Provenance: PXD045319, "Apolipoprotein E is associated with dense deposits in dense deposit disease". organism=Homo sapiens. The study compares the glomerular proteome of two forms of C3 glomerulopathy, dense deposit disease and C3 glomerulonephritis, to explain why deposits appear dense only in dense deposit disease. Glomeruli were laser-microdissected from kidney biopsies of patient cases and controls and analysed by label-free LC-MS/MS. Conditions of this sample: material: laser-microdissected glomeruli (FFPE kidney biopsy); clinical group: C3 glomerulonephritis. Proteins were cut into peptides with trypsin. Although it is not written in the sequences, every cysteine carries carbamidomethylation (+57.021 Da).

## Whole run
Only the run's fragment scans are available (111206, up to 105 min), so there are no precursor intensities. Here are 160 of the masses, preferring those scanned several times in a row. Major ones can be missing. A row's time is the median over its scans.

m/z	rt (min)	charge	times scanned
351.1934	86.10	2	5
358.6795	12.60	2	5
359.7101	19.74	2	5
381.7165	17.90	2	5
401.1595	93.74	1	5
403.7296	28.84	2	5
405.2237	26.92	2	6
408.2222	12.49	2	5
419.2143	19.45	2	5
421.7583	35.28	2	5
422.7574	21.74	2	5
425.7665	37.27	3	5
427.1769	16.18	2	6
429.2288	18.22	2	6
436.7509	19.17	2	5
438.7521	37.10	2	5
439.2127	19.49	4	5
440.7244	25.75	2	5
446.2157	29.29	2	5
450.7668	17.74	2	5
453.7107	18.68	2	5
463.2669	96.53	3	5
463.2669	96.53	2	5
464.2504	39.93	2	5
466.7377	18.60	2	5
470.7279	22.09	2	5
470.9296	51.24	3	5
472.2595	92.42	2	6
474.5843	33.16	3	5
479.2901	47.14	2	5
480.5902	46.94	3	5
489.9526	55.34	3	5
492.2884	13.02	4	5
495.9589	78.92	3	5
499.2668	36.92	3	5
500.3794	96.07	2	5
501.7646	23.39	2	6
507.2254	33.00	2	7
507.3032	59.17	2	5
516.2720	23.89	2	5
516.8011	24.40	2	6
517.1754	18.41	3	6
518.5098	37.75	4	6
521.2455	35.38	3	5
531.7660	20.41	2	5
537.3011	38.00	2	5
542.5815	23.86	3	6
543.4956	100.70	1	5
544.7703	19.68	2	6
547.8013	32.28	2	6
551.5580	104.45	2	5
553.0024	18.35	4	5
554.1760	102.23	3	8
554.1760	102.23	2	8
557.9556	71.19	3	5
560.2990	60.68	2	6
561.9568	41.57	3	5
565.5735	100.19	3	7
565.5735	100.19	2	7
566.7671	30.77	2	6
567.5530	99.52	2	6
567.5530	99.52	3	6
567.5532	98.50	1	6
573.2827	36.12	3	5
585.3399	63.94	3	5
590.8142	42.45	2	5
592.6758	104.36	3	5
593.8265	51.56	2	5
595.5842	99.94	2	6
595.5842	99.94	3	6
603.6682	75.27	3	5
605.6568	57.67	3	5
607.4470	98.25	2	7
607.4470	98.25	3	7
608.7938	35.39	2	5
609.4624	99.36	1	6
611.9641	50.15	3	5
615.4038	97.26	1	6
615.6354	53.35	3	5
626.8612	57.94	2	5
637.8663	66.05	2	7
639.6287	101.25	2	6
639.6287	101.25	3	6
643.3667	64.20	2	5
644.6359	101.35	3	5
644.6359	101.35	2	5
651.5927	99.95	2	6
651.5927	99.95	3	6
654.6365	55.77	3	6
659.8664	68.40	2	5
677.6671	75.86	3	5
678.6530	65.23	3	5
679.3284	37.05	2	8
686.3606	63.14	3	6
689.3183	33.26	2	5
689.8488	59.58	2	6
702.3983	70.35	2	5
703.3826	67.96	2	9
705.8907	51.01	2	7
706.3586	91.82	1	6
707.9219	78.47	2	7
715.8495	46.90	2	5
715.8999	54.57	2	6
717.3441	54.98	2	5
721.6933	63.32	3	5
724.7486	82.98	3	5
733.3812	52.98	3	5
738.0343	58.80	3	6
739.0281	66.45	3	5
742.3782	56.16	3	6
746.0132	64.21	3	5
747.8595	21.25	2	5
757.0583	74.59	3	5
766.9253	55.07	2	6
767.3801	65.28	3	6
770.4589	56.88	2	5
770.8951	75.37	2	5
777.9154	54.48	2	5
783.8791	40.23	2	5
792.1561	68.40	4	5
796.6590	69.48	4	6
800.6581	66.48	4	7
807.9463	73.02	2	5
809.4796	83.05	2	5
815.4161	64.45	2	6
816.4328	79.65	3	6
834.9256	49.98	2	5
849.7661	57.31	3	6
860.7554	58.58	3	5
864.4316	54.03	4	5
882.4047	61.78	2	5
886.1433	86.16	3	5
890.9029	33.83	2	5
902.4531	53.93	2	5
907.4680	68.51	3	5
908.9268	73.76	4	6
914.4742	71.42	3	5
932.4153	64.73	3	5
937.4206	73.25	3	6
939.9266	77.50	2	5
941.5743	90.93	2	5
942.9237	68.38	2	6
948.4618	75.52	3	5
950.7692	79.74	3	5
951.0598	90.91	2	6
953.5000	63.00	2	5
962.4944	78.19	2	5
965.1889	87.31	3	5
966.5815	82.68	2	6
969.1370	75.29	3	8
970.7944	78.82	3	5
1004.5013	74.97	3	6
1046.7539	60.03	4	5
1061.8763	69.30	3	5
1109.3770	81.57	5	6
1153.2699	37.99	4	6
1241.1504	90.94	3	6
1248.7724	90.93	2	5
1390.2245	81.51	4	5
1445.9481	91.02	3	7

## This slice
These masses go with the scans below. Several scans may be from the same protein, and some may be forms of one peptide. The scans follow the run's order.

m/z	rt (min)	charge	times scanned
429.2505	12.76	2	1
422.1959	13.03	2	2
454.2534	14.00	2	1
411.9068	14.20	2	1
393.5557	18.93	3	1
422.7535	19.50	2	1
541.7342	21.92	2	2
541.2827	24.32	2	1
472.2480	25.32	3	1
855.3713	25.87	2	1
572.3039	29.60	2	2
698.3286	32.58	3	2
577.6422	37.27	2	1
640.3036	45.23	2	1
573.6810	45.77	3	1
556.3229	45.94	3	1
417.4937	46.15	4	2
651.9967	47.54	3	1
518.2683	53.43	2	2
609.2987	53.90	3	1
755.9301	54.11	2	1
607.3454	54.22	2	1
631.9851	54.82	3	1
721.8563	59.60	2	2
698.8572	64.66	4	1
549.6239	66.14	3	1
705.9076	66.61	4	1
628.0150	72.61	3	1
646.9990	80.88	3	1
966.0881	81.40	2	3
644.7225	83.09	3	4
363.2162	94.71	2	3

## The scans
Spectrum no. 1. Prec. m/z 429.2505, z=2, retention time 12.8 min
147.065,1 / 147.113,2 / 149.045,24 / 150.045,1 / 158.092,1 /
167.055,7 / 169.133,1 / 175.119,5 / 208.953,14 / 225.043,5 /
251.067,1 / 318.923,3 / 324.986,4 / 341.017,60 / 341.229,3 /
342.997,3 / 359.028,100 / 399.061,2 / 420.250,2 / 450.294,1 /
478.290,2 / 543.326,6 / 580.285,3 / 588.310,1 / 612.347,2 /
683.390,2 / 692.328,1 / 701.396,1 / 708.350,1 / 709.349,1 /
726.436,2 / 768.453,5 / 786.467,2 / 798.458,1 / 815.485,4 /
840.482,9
Proposed peptides:
#1 ASRPLSAR (confidence 90%)
From: Microtubule-associated protein 1S (MAP1S, Q66K74)
Labelled peaks: 543.326 is y5, 768.453 is y7-H2O, 175.119 is y1, 786.467 is y7, 612.347 is b6, 420.250 is parent-H2O²⁺, 683.390 is b7, 158.092 is y1-NH3

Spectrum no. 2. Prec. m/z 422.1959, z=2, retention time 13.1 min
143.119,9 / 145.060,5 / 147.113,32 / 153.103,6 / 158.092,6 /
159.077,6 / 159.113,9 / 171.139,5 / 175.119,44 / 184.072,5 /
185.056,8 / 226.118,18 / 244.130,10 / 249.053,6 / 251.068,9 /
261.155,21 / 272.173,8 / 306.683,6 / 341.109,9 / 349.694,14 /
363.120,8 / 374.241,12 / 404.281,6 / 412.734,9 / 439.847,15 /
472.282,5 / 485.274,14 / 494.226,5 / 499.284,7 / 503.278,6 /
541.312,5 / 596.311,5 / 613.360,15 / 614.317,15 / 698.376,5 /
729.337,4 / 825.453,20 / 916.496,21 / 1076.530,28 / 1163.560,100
Proposed peptides:
#1 NDE[Dehydrated]ELNK (confidence 65%)
#2 NDEE[Dehydrated]LNK (confidence 15%)
#3 ND[Dehydrated]EELNK (confidence 10%)
From: Histone H2A type 2-A (H2AC18, Q6FI13) (or a close relative)
Labelled peaks (first sequence): 147.113 is y1, 261.155 is y2, 614.317 is y5, 485.274 is y4-H2O, 374.241 is y3, 244.130 is y2-NH3, 341.109 is b3, 503.278 is y4, 596.311 is y5-H2O, 729.337 is y6

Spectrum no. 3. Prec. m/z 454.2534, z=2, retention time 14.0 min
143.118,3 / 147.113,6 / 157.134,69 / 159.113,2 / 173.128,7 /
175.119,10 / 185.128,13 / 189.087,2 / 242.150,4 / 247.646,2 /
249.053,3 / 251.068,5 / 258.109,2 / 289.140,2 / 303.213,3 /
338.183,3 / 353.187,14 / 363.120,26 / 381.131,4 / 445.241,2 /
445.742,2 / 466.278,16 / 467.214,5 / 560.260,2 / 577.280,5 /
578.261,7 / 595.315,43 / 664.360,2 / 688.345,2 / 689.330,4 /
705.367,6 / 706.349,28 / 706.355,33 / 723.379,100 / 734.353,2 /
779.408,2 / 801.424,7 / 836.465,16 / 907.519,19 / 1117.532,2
Proposed peptides:
#1 ALQEYRK (confidence 99%)
From: Clusterin (CLU, P10909)
Labelled peaks: 723.379 is y5, 157.134 is a2, 595.315 is y4, 706.349 is y5-NH3, 466.278 is y3, 836.465 is y6, 353.187 is y5-H2O²⁺, 185.128 is b2, 705.367 is y5-H2O, 147.113 is y1, 242.150 is LQ internal, 303.213 is y2, 445.742 is parent-NH3²⁺, 258.109 is QE internal

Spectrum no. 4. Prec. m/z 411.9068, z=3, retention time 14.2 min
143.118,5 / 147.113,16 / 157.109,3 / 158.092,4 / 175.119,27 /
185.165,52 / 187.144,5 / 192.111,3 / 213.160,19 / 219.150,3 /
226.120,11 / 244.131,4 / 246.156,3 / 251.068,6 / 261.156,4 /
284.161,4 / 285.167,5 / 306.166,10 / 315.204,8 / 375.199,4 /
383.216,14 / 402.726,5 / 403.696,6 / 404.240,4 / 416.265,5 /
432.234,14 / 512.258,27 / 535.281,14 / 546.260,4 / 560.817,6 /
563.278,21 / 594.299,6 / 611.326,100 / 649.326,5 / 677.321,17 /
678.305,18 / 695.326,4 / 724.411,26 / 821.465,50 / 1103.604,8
Proposed peptides:
#1 LLRK[Methyl]GNYAER (confidence 35%)
#2 LLR[Methyl]KGNYAER (confidence 5%)
#3 another sequence or form (confidence 60%)
From: Histone H2A type 2-A (H2AC18, Q6FI13) (or a close relative), if the peptide is right
Labelled peaks (first sequence): 175.119 is y1, 1103.604 is y9-NH3, 560.817 is y9²⁺, 375.199 is y3, 158.092 is y1-NH3, 157.109 is y1-H2O

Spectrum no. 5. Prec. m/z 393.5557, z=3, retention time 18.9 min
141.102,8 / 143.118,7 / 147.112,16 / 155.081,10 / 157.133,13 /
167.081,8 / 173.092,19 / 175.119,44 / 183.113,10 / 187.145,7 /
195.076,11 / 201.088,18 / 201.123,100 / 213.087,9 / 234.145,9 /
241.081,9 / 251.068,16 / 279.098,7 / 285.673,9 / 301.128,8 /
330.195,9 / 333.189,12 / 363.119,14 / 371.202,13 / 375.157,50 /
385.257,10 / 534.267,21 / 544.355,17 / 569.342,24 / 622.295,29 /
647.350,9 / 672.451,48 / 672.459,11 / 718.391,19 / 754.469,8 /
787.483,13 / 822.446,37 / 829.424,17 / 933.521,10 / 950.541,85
Proposed peptides:
#1 DLYDAGVK[Methyl]RK (confidence 30%)
#2 DLYDAGVKR[Methyl]K (confidence 5%)
#3 another sequence or form (confidence 65%)
From: Annexin A2 (ANXA2, P07355) (or a close relative), if the peptide is right
Labelled peaks (first sequence): 201.123 is a2, 950.541 is y8, 672.451 is y6, 147.112 is y1, 787.483 is y7, 933.521 is y8-NH3

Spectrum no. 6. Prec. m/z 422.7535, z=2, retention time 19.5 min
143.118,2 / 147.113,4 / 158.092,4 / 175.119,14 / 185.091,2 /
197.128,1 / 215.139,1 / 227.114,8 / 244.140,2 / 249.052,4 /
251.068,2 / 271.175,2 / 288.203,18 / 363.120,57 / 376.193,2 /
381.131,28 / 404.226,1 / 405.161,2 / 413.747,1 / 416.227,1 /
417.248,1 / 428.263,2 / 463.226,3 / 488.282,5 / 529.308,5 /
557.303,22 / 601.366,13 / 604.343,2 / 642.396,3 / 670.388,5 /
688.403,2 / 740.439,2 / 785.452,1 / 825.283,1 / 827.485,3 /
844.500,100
Proposed peptides: unassigned

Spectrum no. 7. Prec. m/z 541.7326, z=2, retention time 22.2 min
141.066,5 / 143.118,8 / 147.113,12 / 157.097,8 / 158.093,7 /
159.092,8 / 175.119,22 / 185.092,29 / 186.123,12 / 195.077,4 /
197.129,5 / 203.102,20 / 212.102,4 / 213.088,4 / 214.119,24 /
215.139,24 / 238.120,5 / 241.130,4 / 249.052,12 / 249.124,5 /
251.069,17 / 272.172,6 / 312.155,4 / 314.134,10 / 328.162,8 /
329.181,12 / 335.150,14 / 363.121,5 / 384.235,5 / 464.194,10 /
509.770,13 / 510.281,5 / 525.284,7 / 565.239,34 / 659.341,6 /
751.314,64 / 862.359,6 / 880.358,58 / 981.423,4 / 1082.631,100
Proposed peptides:
#1 TTEWTECR (confidence 99%)
From: Thrombospondin type-1 domain-containing protein 7A (THSD7A, Q9UPZ6)
Labelled peaks: 751.314 is y5, 880.358 is y6, 565.239 is y4, 185.092 is b2-H2O, 175.119 is y1, 203.102 is b2, 335.150 is y2, 314.134 is b3-H2O, 464.194 is y3, 159.092 is imm W, 158.093 is y1-NH3, 862.359 is y6-H2O, 981.423 is y7

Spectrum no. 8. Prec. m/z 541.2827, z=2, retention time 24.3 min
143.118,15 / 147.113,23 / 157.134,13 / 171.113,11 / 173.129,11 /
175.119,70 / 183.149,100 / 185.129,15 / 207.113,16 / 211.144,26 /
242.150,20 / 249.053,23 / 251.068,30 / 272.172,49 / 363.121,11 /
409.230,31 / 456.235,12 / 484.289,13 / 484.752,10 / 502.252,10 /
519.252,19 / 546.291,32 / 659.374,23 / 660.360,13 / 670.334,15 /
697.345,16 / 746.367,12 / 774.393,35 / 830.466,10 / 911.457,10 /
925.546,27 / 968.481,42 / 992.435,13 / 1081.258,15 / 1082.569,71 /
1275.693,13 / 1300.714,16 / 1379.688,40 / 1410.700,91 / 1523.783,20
Proposed peptides: no reliable match

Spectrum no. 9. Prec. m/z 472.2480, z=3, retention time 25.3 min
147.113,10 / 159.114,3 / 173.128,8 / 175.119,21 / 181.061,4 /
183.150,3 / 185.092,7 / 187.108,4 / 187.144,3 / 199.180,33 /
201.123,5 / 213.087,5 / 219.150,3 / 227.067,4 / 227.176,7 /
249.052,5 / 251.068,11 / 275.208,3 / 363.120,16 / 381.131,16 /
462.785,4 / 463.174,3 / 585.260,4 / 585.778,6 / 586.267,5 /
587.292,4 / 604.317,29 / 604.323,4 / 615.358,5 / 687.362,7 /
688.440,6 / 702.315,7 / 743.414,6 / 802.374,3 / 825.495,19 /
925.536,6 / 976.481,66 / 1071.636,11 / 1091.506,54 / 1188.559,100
Proposed peptides:
#1 ILPDGTVDGTRDR (confidence 90%)
From: Fibroblast growth factor 1 (FGF1, P05230)
Labelled peaks: 1188.559 is y11, 976.481 is y9, 1091.506 is y10, 199.180 is a2, 604.317 is y5, 175.119 is y1, 173.128 is TV-CO internal, 702.315 is y6-NH3, 227.176 is b2, 185.092 is PD-CO internal, 585.778 is y11-H2O²⁺, 201.123 is TV internal, 213.087 is PD internal, 586.267 is y11-NH3²⁺, 587.292 is y5-NH3

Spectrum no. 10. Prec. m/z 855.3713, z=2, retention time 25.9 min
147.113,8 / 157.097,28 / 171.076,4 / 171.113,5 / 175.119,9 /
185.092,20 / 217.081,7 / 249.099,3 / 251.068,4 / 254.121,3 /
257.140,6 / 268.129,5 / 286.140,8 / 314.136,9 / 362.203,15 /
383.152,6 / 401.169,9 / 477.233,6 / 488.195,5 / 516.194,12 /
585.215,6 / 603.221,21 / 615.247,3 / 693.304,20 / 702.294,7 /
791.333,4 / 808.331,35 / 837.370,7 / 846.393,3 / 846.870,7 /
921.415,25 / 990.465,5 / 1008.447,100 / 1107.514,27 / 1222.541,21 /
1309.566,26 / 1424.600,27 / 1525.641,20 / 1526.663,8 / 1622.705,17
Proposed peptides:
#1 SPTDSDVSLDSEDSGAK (confidence 99%)
From: Isoform 2 of Synaptopodin (SYNPO, Q8N3V7-2)
Labelled peaks: 1008.447 is y10, 808.331 is y8, 157.097 is a2, 1107.514 is y11, 1424.600 is y14, 1309.566 is y13, 921.415 is y9, 1222.541 is y12, 603.221 is b6, 1525.641 is y15, 693.304 is y7, 185.092 is b2, 1622.705 is y16, 362.203 is y4, 516.194 is PTDSD internal, 401.169 is b4, 314.136 is PTD internal, 147.113 is y1, 286.140 is b3, 702.294 is b7, 217.081 is TD internal, 383.152 is b4-H2O, 477.233 is y5, 585.215 is b6-H2O, 488.195 is b5, 268.129 is b3-H2O

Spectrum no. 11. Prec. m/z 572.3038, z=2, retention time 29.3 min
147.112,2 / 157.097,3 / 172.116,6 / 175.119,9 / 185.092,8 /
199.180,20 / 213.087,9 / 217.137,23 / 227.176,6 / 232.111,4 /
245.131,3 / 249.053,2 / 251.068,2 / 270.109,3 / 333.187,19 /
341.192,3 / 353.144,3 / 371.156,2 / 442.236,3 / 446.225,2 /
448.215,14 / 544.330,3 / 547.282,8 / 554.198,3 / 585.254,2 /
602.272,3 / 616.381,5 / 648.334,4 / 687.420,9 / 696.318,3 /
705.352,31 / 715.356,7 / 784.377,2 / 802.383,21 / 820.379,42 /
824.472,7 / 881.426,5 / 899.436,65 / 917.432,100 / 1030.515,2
Compared with scan 9, this peptide measures about 271.13 Da lighter. Recurring here: scan 9's b2 and y1. Shifted by that mass: scan 9's y5 to 333.187 (y3 here), y9 to 705.352 (y7 here), y10 to 820.379 (y8 here), y11 to 917.432 (y9 here).
Proposed peptides:
#1 ILPDGTVDGTR (confidence 99%)
From: Fibroblast growth factor 1 (FGF1, P05230)
Labelled peaks: 917.432 is y9, 820.379 is y8, 705.352 is y7, 199.180 is a2, 333.187 is y3, 448.215 is y4, 213.087 is PD internal, 175.119 is y1, 547.282 is y5, 185.092 is PD-CO internal, 227.176 is b2, 648.334 is y6, 270.109 is PDG internal, 1030.515 is y10, 371.156 is PDGT internal, 585.254 is PDGTVD internal
Apparently also in the isolation window: MIPSLCTHGK [z=2] - 147.112 is y1, 245.131 is b2, 341.192 is y3, 602.272 is y5, 715.356 is y6, 802.383 is y7, 899.436 is y8

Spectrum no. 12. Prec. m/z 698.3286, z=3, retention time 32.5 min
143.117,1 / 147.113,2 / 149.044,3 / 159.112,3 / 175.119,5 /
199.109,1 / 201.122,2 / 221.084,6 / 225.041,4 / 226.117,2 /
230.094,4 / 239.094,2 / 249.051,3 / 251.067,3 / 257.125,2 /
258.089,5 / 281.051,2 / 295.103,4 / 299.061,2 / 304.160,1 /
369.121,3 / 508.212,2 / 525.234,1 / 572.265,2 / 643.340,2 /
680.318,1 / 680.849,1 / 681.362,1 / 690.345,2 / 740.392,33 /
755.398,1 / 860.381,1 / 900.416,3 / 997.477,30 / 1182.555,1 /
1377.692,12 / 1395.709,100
Proposed peptides:
#1 SVQQEPQNGGAPCPPLEER (confidence 90%)
From: Somatomedin-B and thrombospondin type-1 domain-containing protein (SBSPON, Q8IVN8)
Labelled peaks: 740.392 is y6, 997.477 is y8, 175.119 is y1, 900.416 is y7, 159.112 is a2, 572.265 is b5, 643.340 is y5, 226.117 is GAP internal, 304.160 is y2, 1182.555 is y11

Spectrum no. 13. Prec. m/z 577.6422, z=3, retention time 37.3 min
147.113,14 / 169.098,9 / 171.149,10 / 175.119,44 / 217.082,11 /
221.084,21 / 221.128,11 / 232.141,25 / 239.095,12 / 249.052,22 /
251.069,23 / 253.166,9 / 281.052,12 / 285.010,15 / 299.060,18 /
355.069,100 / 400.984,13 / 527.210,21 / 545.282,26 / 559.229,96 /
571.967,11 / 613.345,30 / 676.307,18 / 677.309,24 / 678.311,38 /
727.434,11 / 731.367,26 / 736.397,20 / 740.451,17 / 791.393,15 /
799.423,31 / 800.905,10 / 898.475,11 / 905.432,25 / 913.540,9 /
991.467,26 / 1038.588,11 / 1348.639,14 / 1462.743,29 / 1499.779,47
Proposed peptides:
#1 LRLSNRPAFMPSEGR (confidence 90%)
From: Alpha-actinin-1 (ACTN1, P12814)
Labelled peaks: 1499.779 is b13, 175.119 is y1, 731.367 is y13²⁺, 991.467 is y9, 232.141 is y2, 676.307 is y6, 740.451 is b6, 1348.639 is y12, 1038.588 is b9-NH3, 571.967 is parent-NH3³⁺, 800.905 is y14-NH3²⁺, 253.166 is b2-NH3

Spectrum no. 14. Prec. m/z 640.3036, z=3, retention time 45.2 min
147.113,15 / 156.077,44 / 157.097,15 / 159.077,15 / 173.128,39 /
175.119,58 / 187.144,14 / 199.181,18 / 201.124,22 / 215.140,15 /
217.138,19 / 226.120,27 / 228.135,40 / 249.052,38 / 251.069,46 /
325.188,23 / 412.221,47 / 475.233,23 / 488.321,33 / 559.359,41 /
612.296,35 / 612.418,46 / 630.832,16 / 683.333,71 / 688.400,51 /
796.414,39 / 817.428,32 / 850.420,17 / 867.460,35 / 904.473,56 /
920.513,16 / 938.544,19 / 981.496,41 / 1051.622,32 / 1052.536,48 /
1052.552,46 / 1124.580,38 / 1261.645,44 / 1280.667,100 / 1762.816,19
Proposed peptides:
#1 GVPGHSMEGYSEEASLLR (confidence 90%)
From: Synaptopodin (SYNPO, Q8N3V7)
Labelled peaks: 175.119 is y1, 904.473 is y8, 688.400 is y6, 559.359 is y5, 488.321 is y4, 1762.816 is y16, 157.097 is b2

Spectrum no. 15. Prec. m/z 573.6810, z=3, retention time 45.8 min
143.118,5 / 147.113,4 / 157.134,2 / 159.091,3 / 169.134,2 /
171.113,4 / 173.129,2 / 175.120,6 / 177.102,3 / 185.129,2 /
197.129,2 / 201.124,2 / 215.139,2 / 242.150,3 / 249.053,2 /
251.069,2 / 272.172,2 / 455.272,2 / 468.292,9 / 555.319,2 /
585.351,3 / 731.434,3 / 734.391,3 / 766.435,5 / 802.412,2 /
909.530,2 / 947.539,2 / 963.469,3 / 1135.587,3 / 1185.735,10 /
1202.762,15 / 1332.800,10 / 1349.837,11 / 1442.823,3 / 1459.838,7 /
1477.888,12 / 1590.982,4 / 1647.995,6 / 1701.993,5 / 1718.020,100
Proposed peptides:
#1 AGLQFPVGRVHRLLR (confidence 90%)
From: Histone H2A type 2-A (H2AC18, Q6FI13) (or a close relative)
Labelled peaks: 1202.762 is y10, 1477.888 is y12, 1349.837 is y11, 1185.735 is y10-NH3, 1332.800 is y11-NH3, 1647.995 is y14, 175.120 is y1, 1590.982 is y13, 242.150 is b3

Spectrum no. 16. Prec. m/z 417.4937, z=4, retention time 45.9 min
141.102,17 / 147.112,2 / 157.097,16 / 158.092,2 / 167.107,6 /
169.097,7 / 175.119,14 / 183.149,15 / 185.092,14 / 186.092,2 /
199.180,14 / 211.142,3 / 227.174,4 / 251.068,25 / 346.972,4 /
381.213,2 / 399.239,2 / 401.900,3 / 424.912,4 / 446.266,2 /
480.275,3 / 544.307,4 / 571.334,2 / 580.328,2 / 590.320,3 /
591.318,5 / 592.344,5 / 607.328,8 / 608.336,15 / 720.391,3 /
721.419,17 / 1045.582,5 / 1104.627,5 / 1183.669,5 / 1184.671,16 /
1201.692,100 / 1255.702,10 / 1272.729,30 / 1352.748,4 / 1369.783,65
Proposed peptides:
#1 SPLPAPPRPFLYRR (confidence 90%)
From: Isoform 2 of Synaptopodin (SYNPO, Q8N3V7-2)
Labelled peaks: 1201.692 is y9, 1369.783 is y11, 1272.729 is y10, 141.102 is PA-CO internal, 1184.671 is y9-NH3, 157.097 is a2, 183.149 is PL-CO internal, 175.119 is y1, 185.092 is b2, 1255.702 is y10-NH3, 169.097 is PA internal, 424.912 is y10³⁺, 1352.748 is y11-NH3, 544.307 is y8-NH3²⁺, 211.142 is PL internal, 158.092 is y1-NH3

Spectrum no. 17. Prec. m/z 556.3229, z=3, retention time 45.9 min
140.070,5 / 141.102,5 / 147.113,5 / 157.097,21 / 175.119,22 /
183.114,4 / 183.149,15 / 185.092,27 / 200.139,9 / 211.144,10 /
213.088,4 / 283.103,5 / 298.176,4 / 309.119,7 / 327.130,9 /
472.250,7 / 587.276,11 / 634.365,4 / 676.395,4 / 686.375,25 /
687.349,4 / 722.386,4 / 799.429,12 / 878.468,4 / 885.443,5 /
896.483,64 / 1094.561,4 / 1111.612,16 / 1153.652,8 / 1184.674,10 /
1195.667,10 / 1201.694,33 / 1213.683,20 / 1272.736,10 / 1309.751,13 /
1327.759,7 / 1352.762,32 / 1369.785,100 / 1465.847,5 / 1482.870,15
The same neutral mass as scan 16, at another charge and at about the same time. Recurring here: that scan's b2, y1, y9, y10 and y11.
Proposed peptides:
#1 SPLPAPPRPFLYRR (confidence 90%)
From: Isoform 2 of Synaptopodin (SYNPO, Q8N3V7-2)
Labelled peaks: 1369.785 is y11, 1201.694 is y9, 1352.762 is y11-NH3, 185.092 is b2, 175.119 is y1, 157.097 is a2, 1482.870 is y12, 183.149 is PL-CO internal, 1184.674 is y9-NH3, 1272.736 is y10, 211.144 is PL internal, 1465.847 is y12-NH3, 298.176 is b3
Apparently also in the isolation window: ETNLDSLPLVDTHSK [z=3] - 147.113 is y1, 472.250 is y4, 587.276 is y5, 799.429 is y7, 896.483 is y8

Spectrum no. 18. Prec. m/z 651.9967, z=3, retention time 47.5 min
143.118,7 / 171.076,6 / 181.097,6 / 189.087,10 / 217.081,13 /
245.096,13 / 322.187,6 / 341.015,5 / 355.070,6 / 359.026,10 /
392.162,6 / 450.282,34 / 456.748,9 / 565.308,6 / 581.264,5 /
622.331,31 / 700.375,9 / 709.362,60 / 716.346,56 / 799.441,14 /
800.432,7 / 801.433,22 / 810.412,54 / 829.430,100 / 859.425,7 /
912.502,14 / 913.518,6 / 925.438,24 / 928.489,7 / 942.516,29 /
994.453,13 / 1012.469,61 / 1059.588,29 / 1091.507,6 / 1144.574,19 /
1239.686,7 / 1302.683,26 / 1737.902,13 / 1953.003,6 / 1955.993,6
Proposed peptides:
#1 TDLEK[Methyl]DIISDTSGDFRK (confidence 70%)
#2 TDLE[Methyl]KDIISDTSGDFRK (confidence 10%)
#3 TDLEKD[Methyl]IISDTSGDFRK (confidence 10%)
From: Annexin A2 (ANXA2, P07355) (or a close relative)
Labelled peaks (first sequence): 829.430 is b7, 1012.469 is y9, 709.362 is y6, 716.346 is b6, 810.412 is y7, 450.282 is y3, 622.331 is y5, 942.516 is b8, 925.438 is y8, 801.433 is a7, 1144.574 is b10, 217.081 is b2, 1737.902 is y15, 994.453 is y9-H2O, 189.087 is a2, 565.308 is y4

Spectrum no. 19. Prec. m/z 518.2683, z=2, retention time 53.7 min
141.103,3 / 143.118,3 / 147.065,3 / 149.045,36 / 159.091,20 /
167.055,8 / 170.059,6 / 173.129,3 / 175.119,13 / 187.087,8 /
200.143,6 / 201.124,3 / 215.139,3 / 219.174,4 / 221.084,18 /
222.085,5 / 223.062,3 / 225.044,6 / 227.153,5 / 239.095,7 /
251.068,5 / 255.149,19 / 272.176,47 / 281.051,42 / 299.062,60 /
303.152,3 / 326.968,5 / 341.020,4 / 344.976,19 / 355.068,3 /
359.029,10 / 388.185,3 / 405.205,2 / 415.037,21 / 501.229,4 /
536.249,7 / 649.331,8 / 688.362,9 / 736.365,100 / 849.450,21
Proposed peptides:
#1 WISIMTER (confidence 99%)
From: Annexin A2 (ANXA2, P07355) (or a close relative)
Labelled peaks: 736.365 is y6, 272.176 is a2, 849.450 is y7, 159.091 is imm W, 175.119 is y1, 649.331 is y5, 536.249 is y4, 388.185 is y3-NH3, 405.205 is y3

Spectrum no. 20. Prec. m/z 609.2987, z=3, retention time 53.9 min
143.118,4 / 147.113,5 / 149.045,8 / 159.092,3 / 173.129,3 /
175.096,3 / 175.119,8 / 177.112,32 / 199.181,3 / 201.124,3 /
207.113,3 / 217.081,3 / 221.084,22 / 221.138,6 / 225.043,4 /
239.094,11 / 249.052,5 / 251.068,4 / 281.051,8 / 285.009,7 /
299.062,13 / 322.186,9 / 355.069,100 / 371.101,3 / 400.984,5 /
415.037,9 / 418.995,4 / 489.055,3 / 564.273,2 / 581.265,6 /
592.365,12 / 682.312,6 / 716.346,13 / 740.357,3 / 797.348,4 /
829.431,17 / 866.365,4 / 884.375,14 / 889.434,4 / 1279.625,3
Proposed peptides:
#1 TDLEK[Methyl]DIISDTSGDFR (confidence 70%)
#2 TDLE[Methyl]KDIISDTSGDFR (confidence 10%)
#3 TDLEKD[Methyl]IISDTSGDFR (confidence 5%)
From: Annexin A2 (ANXA2, P07355) (or a close relative)
Labelled peaks (first sequence): 829.431 is b7, 884.375 is y8, 716.346 is b6, 322.186 is y2, 175.119 is y1, 682.312 is y6, 581.265 is y5, 797.348 is y7, 866.365 is y8-H2O, 740.357 is y13-NH3²⁺, 217.081 is b2, 564.273 is b10-NH3²⁺

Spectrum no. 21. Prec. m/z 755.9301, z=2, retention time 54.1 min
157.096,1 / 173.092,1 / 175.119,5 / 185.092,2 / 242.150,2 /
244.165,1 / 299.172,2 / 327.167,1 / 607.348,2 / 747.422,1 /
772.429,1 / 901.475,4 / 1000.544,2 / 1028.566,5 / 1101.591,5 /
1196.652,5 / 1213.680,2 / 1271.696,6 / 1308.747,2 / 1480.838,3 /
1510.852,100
Compared with scan 16, this peptide measures about 156.10 Da lighter. The peaks in common include that scan's b2 and y1. Moved by the same mass: that scan's y11 to 1213.680 (y10 here).
Proposed peptides:
#1 SPLPAPPRPFLYR (confidence 90%)
From: Isoform 2 of Synaptopodin (SYNPO, Q8N3V7-2)
Labelled peaks: 1510.852 is parent, 1028.566 is y8-NH3, 1196.652 is y10-NH3, 175.119 is y1, 1213.680 is y10, 185.092 is b2, 607.348 is y10²⁺, 747.422 is parent-NH3²⁺, 157.096 is a2
Apparently also in the isolation window: IQGLTVEQAEAVVR [z=2] - 242.150 is b2, 299.172 is b3, 772.429 is y7, 901.475 is y8, 1000.544 is y9, 1101.591 is y10, 1271.696 is y12

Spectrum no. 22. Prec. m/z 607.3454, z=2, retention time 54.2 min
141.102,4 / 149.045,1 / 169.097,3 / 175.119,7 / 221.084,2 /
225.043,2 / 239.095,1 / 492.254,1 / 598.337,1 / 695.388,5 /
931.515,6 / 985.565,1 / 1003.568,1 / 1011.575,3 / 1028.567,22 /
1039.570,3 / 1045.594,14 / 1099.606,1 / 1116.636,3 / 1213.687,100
Proposed peptides:
#1 PAPPRPFLYR (confidence 99%)
From: Isoform 2 of Synaptopodin (SYNPO, Q8N3V7-2)
Labelled peaks: 1213.687 is parent, 1028.567 is y8-NH3, 1045.594 is y8, 175.119 is y1, 931.515 is y7-NH3, 695.388 is y5, 141.102 is a2, 1011.575 is a9, 169.097 is b2, 1039.570 is b9, 1116.636 is y9, 598.337 is y4, 1099.606 is y9-NH3

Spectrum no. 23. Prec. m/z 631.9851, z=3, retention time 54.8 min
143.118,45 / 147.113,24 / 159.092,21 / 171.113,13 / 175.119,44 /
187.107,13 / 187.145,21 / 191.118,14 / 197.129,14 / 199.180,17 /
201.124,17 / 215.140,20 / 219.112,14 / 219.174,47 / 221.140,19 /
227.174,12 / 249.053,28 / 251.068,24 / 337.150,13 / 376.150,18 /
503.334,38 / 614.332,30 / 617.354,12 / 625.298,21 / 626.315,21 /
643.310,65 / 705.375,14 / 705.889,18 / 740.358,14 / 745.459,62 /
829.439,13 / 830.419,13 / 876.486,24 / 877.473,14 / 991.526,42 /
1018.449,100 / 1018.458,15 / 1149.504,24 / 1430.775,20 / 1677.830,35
Proposed peptides:
#1 YK[Methyl]SYSPYDMLESIRK (confidence 80%)
#2 K[Methyl]YSYSPYDMLESIRK (confidence 5%)
#3 another sequence or form (confidence 15%)
From: Annexin A2 (ANXA2, P07355) (or a close relative), if the peptide is right
Labelled peaks (first sequence): 1018.449 is b8, 643.310 is b5, 745.459 is y6, 991.526 is y8, 503.334 is y4, 1149.504 is b9, 876.486 is y7, 147.113 is y1, 626.315 is y10²⁺, 625.298 is b5-H2O, 376.150 is PYD internal, 201.124 is SI internal, 740.358 is b6

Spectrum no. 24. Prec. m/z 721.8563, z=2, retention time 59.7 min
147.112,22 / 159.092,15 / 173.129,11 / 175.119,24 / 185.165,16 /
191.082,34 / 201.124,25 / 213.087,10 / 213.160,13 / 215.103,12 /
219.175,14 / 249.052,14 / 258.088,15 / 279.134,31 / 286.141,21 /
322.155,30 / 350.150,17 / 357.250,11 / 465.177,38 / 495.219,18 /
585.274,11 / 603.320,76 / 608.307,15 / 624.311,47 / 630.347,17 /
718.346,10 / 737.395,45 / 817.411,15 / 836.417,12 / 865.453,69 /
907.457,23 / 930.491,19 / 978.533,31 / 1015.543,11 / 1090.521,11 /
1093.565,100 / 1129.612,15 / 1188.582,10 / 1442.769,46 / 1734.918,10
Proposed peptides:
#1 YWDIQIGYQTR (confidence 99%)
From: Thrombospondin type-1 domain-containing protein 7A (THSD7A, Q9UPZ6)
Labelled peaks: 1093.565 is y9, 865.453 is y7, 624.311 is y5, 737.395 is y6, 465.177 is b3, 978.533 is y8, 322.155 is a2, 175.119 is y1, 350.150 is b2, 159.092 is imm W
Apparently also in the isolation window: QWQCDQEPCLVDPDMIK [z=3] - 147.112 is y1, 603.320 is y5, 718.346 is y6, 817.411 is y7, 930.491 is y8, 1090.521 is y9

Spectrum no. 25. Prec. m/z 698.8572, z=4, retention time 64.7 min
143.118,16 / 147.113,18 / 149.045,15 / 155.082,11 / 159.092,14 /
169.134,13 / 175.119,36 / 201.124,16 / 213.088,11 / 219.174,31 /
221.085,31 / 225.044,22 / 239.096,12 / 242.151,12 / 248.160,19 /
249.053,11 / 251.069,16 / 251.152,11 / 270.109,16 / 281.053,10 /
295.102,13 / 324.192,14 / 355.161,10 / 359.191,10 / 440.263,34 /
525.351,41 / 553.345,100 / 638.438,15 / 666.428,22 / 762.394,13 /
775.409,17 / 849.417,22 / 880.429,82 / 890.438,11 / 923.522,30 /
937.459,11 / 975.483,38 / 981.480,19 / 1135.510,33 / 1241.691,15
Proposed peptides:
#1 SRPVIIQELENQHLCPEQMLETK (confidence 90%)
From: Thrombospondin type-1 domain-containing protein 7A (THSD7A, Q9UPZ6)
Labelled peaks: 553.345 is b5, 525.351 is a5, 975.483 is y8, 440.263 is b4, 1135.510 is y9, 923.522 is b8, 666.428 is b6, 248.160 is y2, 147.113 is y1, 638.438 is a6, 359.191 is y3-H2O, 355.161 is PEQ internal

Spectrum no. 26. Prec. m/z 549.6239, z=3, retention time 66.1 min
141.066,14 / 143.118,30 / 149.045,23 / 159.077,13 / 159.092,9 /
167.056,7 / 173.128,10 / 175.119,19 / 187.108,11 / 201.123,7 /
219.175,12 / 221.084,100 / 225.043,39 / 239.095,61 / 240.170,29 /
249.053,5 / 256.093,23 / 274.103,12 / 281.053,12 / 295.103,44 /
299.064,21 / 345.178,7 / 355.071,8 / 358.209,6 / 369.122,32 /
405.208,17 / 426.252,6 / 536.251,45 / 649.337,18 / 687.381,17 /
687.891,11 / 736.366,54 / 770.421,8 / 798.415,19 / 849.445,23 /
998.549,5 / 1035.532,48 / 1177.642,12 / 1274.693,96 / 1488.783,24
Compared with scan 19, this peptide measures about 611.33 Da heavier. Recurring here: scan 19's y1, y3, y4, y5, y6 and y7.
Proposed peptides:
#1 GTDVPK[Methyl]WISIMTER (confidence 90%)
From: Annexin A2 (ANXA2, P07355) (or a close relative)
Labelled peaks: 1274.693 is y10, 736.366 is y6, 1035.532 is y8, 536.251 is y4, 240.170 is PK[Methyl] internal, 1488.783 is y12, 256.093 is b3-H2O, 849.445 is y7, 798.415 is b7, 175.119 is y1, 649.337 is y5, 687.381 is y11²⁺, 405.208 is y3, 141.066 is b2-H2O, 159.077 is b2, 1177.642 is y9, 274.103 is b3, 173.128 is IS-CO internal, 159.092 is imm W, 770.421 is a7, 201.123 is IS internal, 426.252 is PK[Methyl]W internal

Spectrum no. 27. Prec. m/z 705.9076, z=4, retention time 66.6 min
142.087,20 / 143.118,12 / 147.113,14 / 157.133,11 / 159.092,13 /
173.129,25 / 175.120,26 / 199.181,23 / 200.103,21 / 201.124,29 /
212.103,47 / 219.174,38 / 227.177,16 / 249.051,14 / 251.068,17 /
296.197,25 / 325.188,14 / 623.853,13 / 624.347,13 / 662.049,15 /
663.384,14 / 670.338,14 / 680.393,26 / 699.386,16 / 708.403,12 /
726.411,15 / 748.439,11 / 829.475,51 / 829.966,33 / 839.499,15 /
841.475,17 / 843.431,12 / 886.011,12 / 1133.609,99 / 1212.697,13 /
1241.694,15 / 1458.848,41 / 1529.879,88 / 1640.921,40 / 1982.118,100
Proposed peptides:
#1 VTIAQGGVLPNIQAVLLPKK[Acetyl]TESHHK (confidence 25%)
#2 VTIAQGGVLPNIQAVLLPK[Acetyl]KTESHHK (confidence 15%)
#3 another sequence or form (confidence 60%)
From: Histone H2A type 2-A (H2AC18, Q6FI13) (or a close relative), if the peptide is right
Labelled peaks (first sequence): 1982.118 is y17, 1133.609 is y9, 1529.879 is y13, 829.475 is y14²⁺, 212.103 is PN internal, 1458.848 is y12, 1640.921 is y14-NH3, 201.124 is b2, 680.393 is y11²⁺, 296.197 is b3-H2O, 173.129 is a2, 199.181 is LL-CO internal, 200.103 is AQ internal, 227.177 is LL internal, 726.411 is b8, 839.499 is b9, 147.113 is y1, 325.188 is LPN internal, 623.853 is y10²⁺, 143.118 is imm K(ac), 708.403 is b8-H2O, 886.011 is y15²⁺

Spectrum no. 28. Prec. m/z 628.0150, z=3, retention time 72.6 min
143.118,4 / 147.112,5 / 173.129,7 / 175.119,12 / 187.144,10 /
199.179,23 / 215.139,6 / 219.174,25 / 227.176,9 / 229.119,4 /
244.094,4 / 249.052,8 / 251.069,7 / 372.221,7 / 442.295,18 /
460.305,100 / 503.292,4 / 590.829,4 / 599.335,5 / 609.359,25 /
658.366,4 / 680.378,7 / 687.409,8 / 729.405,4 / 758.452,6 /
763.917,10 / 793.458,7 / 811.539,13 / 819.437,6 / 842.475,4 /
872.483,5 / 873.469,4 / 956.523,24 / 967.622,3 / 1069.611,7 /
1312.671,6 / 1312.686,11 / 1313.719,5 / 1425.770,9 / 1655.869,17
Proposed peptides:
#1 LLETIDQLYLEYAK[Methyl]R (confidence 80%)
#2 LLETIDQLYLE[Methyl]YAKR (confidence 10%)
From: Alpha-actinin-1 (ACTN1, P12814)
Labelled peaks (first sequence): 956.523 is y7, 199.179 is a2, 1655.869 is y13, 175.119 is y1, 1312.686 is y10, 763.917 is y12²⁺, 227.176 is b2, 1425.770 is y11, 680.378 is y5, 793.458 is y6, 1069.611 is y8, 819.437 is y13-H2O²⁺, 1313.719 is b11-H2O, 599.335 is y9²⁺, 590.829 is y9-NH3²⁺

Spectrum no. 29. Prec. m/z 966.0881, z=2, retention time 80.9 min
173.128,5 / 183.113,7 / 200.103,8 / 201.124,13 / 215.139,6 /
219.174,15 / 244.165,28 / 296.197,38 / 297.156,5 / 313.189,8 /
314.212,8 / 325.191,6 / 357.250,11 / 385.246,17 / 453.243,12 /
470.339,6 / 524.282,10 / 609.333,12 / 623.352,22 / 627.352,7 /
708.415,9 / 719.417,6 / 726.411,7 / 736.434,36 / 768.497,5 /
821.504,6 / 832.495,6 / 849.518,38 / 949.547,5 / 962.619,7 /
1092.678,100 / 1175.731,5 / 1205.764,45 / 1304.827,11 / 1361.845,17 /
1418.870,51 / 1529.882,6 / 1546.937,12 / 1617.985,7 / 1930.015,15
Proposed peptides:
#1 VTIAQGGVLPNIQAVLLPK (confidence 99%)
From: Histone H2A type 2-A (H2AC18, Q6FI13) (or a close relative)
Labelled peaks: 1092.678 is y10, 1418.870 is y14, 1205.764 is y11, 296.197 is b3-H2O, 244.165 is y2, 623.352 is PNIQAV internal, 385.246 is b4, 1361.845 is y13, 201.124 is b2, 453.243 is PNIQ internal, 1546.937 is y15, 609.333 is b7-H2O, 357.250 is y3, 1304.827 is y12, 524.282 is PNIQA internal, 708.415 is b8-H2O, 314.212 is b3, 200.103 is AQ internal, 313.189 is IAQ internal, 1617.985 is y16, 627.352 is b7, 726.411 is b8, 183.113 is b2-H2O, 470.339 is y4, 215.139 is TI internal, 1529.882 is y15-NH3, 821.504 is b9-H2O, 173.128 is a2, 768.497 is y7

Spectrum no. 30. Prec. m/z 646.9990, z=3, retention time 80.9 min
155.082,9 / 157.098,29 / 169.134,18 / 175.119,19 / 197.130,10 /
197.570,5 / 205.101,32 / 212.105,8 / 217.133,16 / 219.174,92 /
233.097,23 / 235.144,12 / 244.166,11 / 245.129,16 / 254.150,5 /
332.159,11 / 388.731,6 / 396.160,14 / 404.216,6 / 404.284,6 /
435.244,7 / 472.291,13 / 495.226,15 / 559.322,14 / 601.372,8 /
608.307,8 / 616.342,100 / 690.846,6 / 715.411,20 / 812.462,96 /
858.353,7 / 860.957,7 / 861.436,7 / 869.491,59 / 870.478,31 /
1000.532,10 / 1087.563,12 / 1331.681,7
Proposed peptides:
#1 TMYVLPFSMGPVGSPLSR (confidence 99%)
From: Phosphoenolpyruvate carboxykinase [GTP], mitochondrial (PCK2, Q16822)
Labelled peaks: 616.342 is y6, 812.462 is y8, 869.491 is y9, 205.101 is a2, 157.098 is VG internal, 233.097 is b2, 715.411 is y7, 175.119 is y1, 169.134 is PV-CO internal, 217.133 is PF-CO internal, 245.129 is PF internal, 495.226 is b4, 559.322 is y5, 396.160 is b3, 472.291 is y4, 1087.563 is y11, 332.159 is PFS internal, 197.130 is PV internal, 1000.532 is y10, 155.082 is GP internal, 608.307 is b5, 1331.681 is y13, 435.244 is y9²⁺, 254.150 is GPV internal

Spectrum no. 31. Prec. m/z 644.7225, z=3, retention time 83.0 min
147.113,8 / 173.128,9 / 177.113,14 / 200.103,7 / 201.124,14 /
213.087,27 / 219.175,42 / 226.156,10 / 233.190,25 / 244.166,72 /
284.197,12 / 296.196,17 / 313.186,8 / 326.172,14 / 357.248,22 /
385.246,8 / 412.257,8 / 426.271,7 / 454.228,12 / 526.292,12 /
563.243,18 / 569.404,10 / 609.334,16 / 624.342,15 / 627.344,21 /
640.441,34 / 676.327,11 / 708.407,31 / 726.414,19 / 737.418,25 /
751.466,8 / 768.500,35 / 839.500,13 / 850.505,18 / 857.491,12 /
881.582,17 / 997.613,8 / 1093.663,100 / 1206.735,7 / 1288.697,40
Compared with scan 29, the neutral mass is about 0.98 Da heavier. Shared peaks include that scan's b2, b4, b7, b8, y2, y3 and y7. Shifted by that mass: that scan's y10 to 1093.663, y11 to 1206.735.
Proposed peptides:
#1 VTIAQGGVLPN[Deamidated]IQAVLLPK (confidence 95%)
From: Histone H2A type 2-A (H2AC18, Q6FI13) (or a close relative)
Labelled peaks: 1093.663 is y10, 244.166 is y2, 768.500 is y7, 640.441 is y6, 708.407 is b8-H2O, 213.087 is PN[Deamidated] internal, 357.248 is y3, 627.344 is b7, 726.414 is b8, 881.582 is y8, 296.196 is b3-H2O, 609.334 is b7-H2O, 201.124 is b2, 326.172 is LPN[Deamidated] internal, 839.500 is b9, 284.197 is AVL internal, 454.228 is PN[Deamidated]IQ internal, 569.404 is y5, 226.156 is y2-H2O, 173.128 is a2, 147.113 is y1, 313.186 is IAQ internal, 385.246 is b4, 412.257 is IQAV internal, 751.466 is y7-NH3, 1206.735 is y11, 200.103 is AQ internal

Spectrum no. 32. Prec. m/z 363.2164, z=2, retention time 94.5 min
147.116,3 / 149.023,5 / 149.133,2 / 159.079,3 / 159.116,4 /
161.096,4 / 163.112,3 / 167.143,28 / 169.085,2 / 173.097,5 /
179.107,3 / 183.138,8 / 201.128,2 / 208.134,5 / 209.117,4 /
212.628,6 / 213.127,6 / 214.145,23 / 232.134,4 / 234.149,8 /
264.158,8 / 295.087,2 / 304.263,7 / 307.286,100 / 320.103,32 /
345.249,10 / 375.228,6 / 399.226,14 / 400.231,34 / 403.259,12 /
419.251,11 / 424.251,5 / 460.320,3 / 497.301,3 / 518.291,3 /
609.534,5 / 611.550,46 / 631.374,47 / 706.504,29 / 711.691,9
Proposed peptides: no peptide assigned

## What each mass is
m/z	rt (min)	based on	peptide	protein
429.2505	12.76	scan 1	ASRPLSAR	MAP1S
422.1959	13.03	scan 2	NDE[Dehydrated]ELNK (site uncertain)	H2AC18 (or a close relative)
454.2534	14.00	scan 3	ALQEYRK	CLU
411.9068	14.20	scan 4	LLRK[Methyl]GNYAER (only a guess)	H2AC18 (or a close relative), if the peptide is right
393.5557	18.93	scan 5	DLYDAGVK[Methyl]RK (only a guess)	ANXA2 (or a close relative), if the peptide is right
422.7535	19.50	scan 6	unknown	-
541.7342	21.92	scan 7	TTEWTECR	THSD7A
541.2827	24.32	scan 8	unknown	-
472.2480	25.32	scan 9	ILPDGTVDGTRDR	FGF1
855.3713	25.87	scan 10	SPTDSDVSLDSEDSGAK	SYNPO
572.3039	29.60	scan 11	ILPDGTVDGTR	FGF1
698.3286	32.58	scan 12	SVQQEPQNGGAPCPPLEER	SBSPON
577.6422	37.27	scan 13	LRLSNRPAFMPSEGR	ACTN1
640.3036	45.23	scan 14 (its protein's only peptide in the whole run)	GVPGHSMEGYSEEASLLR	SYNPO (rests on one peptide)
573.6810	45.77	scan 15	AGLQFPVGRVHRLLR	H2AC18 (or a close relative)
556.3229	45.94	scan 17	SPLPAPPRPFLYRR	SYNPO
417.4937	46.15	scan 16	SPLPAPPRPFLYRR	SYNPO
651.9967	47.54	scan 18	TDLEK[Methyl]DIISDTSGDFRK (site uncertain)	ANXA2 (or a close relative)
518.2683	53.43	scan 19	WISIMTER	ANXA2 (or a close relative)
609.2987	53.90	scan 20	TDLEK[Methyl]DIISDTSGDFR (site uncertain)	ANXA2 (or a close relative)
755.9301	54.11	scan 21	SPLPAPPRPFLYR	SYNPO
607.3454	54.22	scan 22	PAPPRPFLYR	SYNPO
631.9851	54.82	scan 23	YK[Methyl]SYSPYDMLESIRK (uncertain)	ANXA2 (or a close relative), if the peptide is right
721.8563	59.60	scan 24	YWDIQIGYQTR	THSD7A
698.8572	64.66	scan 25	SRPVIIQELENQHLCPEQMLETK	THSD7A
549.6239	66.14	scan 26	GTDVPK[Methyl]WISIMTER	ANXA2 (or a close relative)
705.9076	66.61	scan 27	VTIAQGGVLPNIQAVLLPKK[Acetyl]TESHHK (only a guess)	H2AC18 (or a close relative), if the peptide is right
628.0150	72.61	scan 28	LLETIDQLYLEYAK[Methyl]R (site uncertain)	ACTN1
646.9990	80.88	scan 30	TMYVLPFSMGPVGSPLSR	PCK2
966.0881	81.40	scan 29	VTIAQGGVLPNIQAVLLPK	H2AC18 (or a close relative)
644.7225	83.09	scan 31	VTIAQGGVLPN[Deamidated]IQAVLLPK	H2AC18 (or a close relative)
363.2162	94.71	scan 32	unknown	-

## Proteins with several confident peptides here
- Scans 2, 15, 29 and 31: 3 peptides of Histone H2A type 2-A (H2AC18, Q6FI13). These scans cover residues 22-36, 90-96 and 101-119 of its 130 residues. Each could also come from a close relative. Scans 4 and 27 may belong here too.
- Scans 7, 24 and 25: 3 peptides of Thrombospondin type-1 domain-containing protein 7A (THSD7A, Q9UPZ6). These scans cover residues 316-326, 429-436 and 1445-1467 of its 1657 residues.
- Scans 9 and 11: 2 peptides of Fibroblast growth factor 1 (FGF1, P05230). These scans cover residues 40-52 of its 155 residues.
- Scans 10, 16, 17, 21 and 22: 4 peptides of Isoform 2 of Synaptopodin (SYNPO, Q8N3V7-2). These scans cover residues 840-870 of its 903 residues.
- Scans 13 and 28: 2 peptides of Alpha-actinin-1 (ACTN1, P12814). These scans cover residues 345-359 and 503-517 of its 892 residues.
- Scans 18, 19, 20 and 26: 4 peptides of Annexin A2 (ANXA2, P07355). These scans cover residues 153-169 and 207-220 of its 339 residues. Each could also come from a close relative. Scans 5 and 23 may belong here too.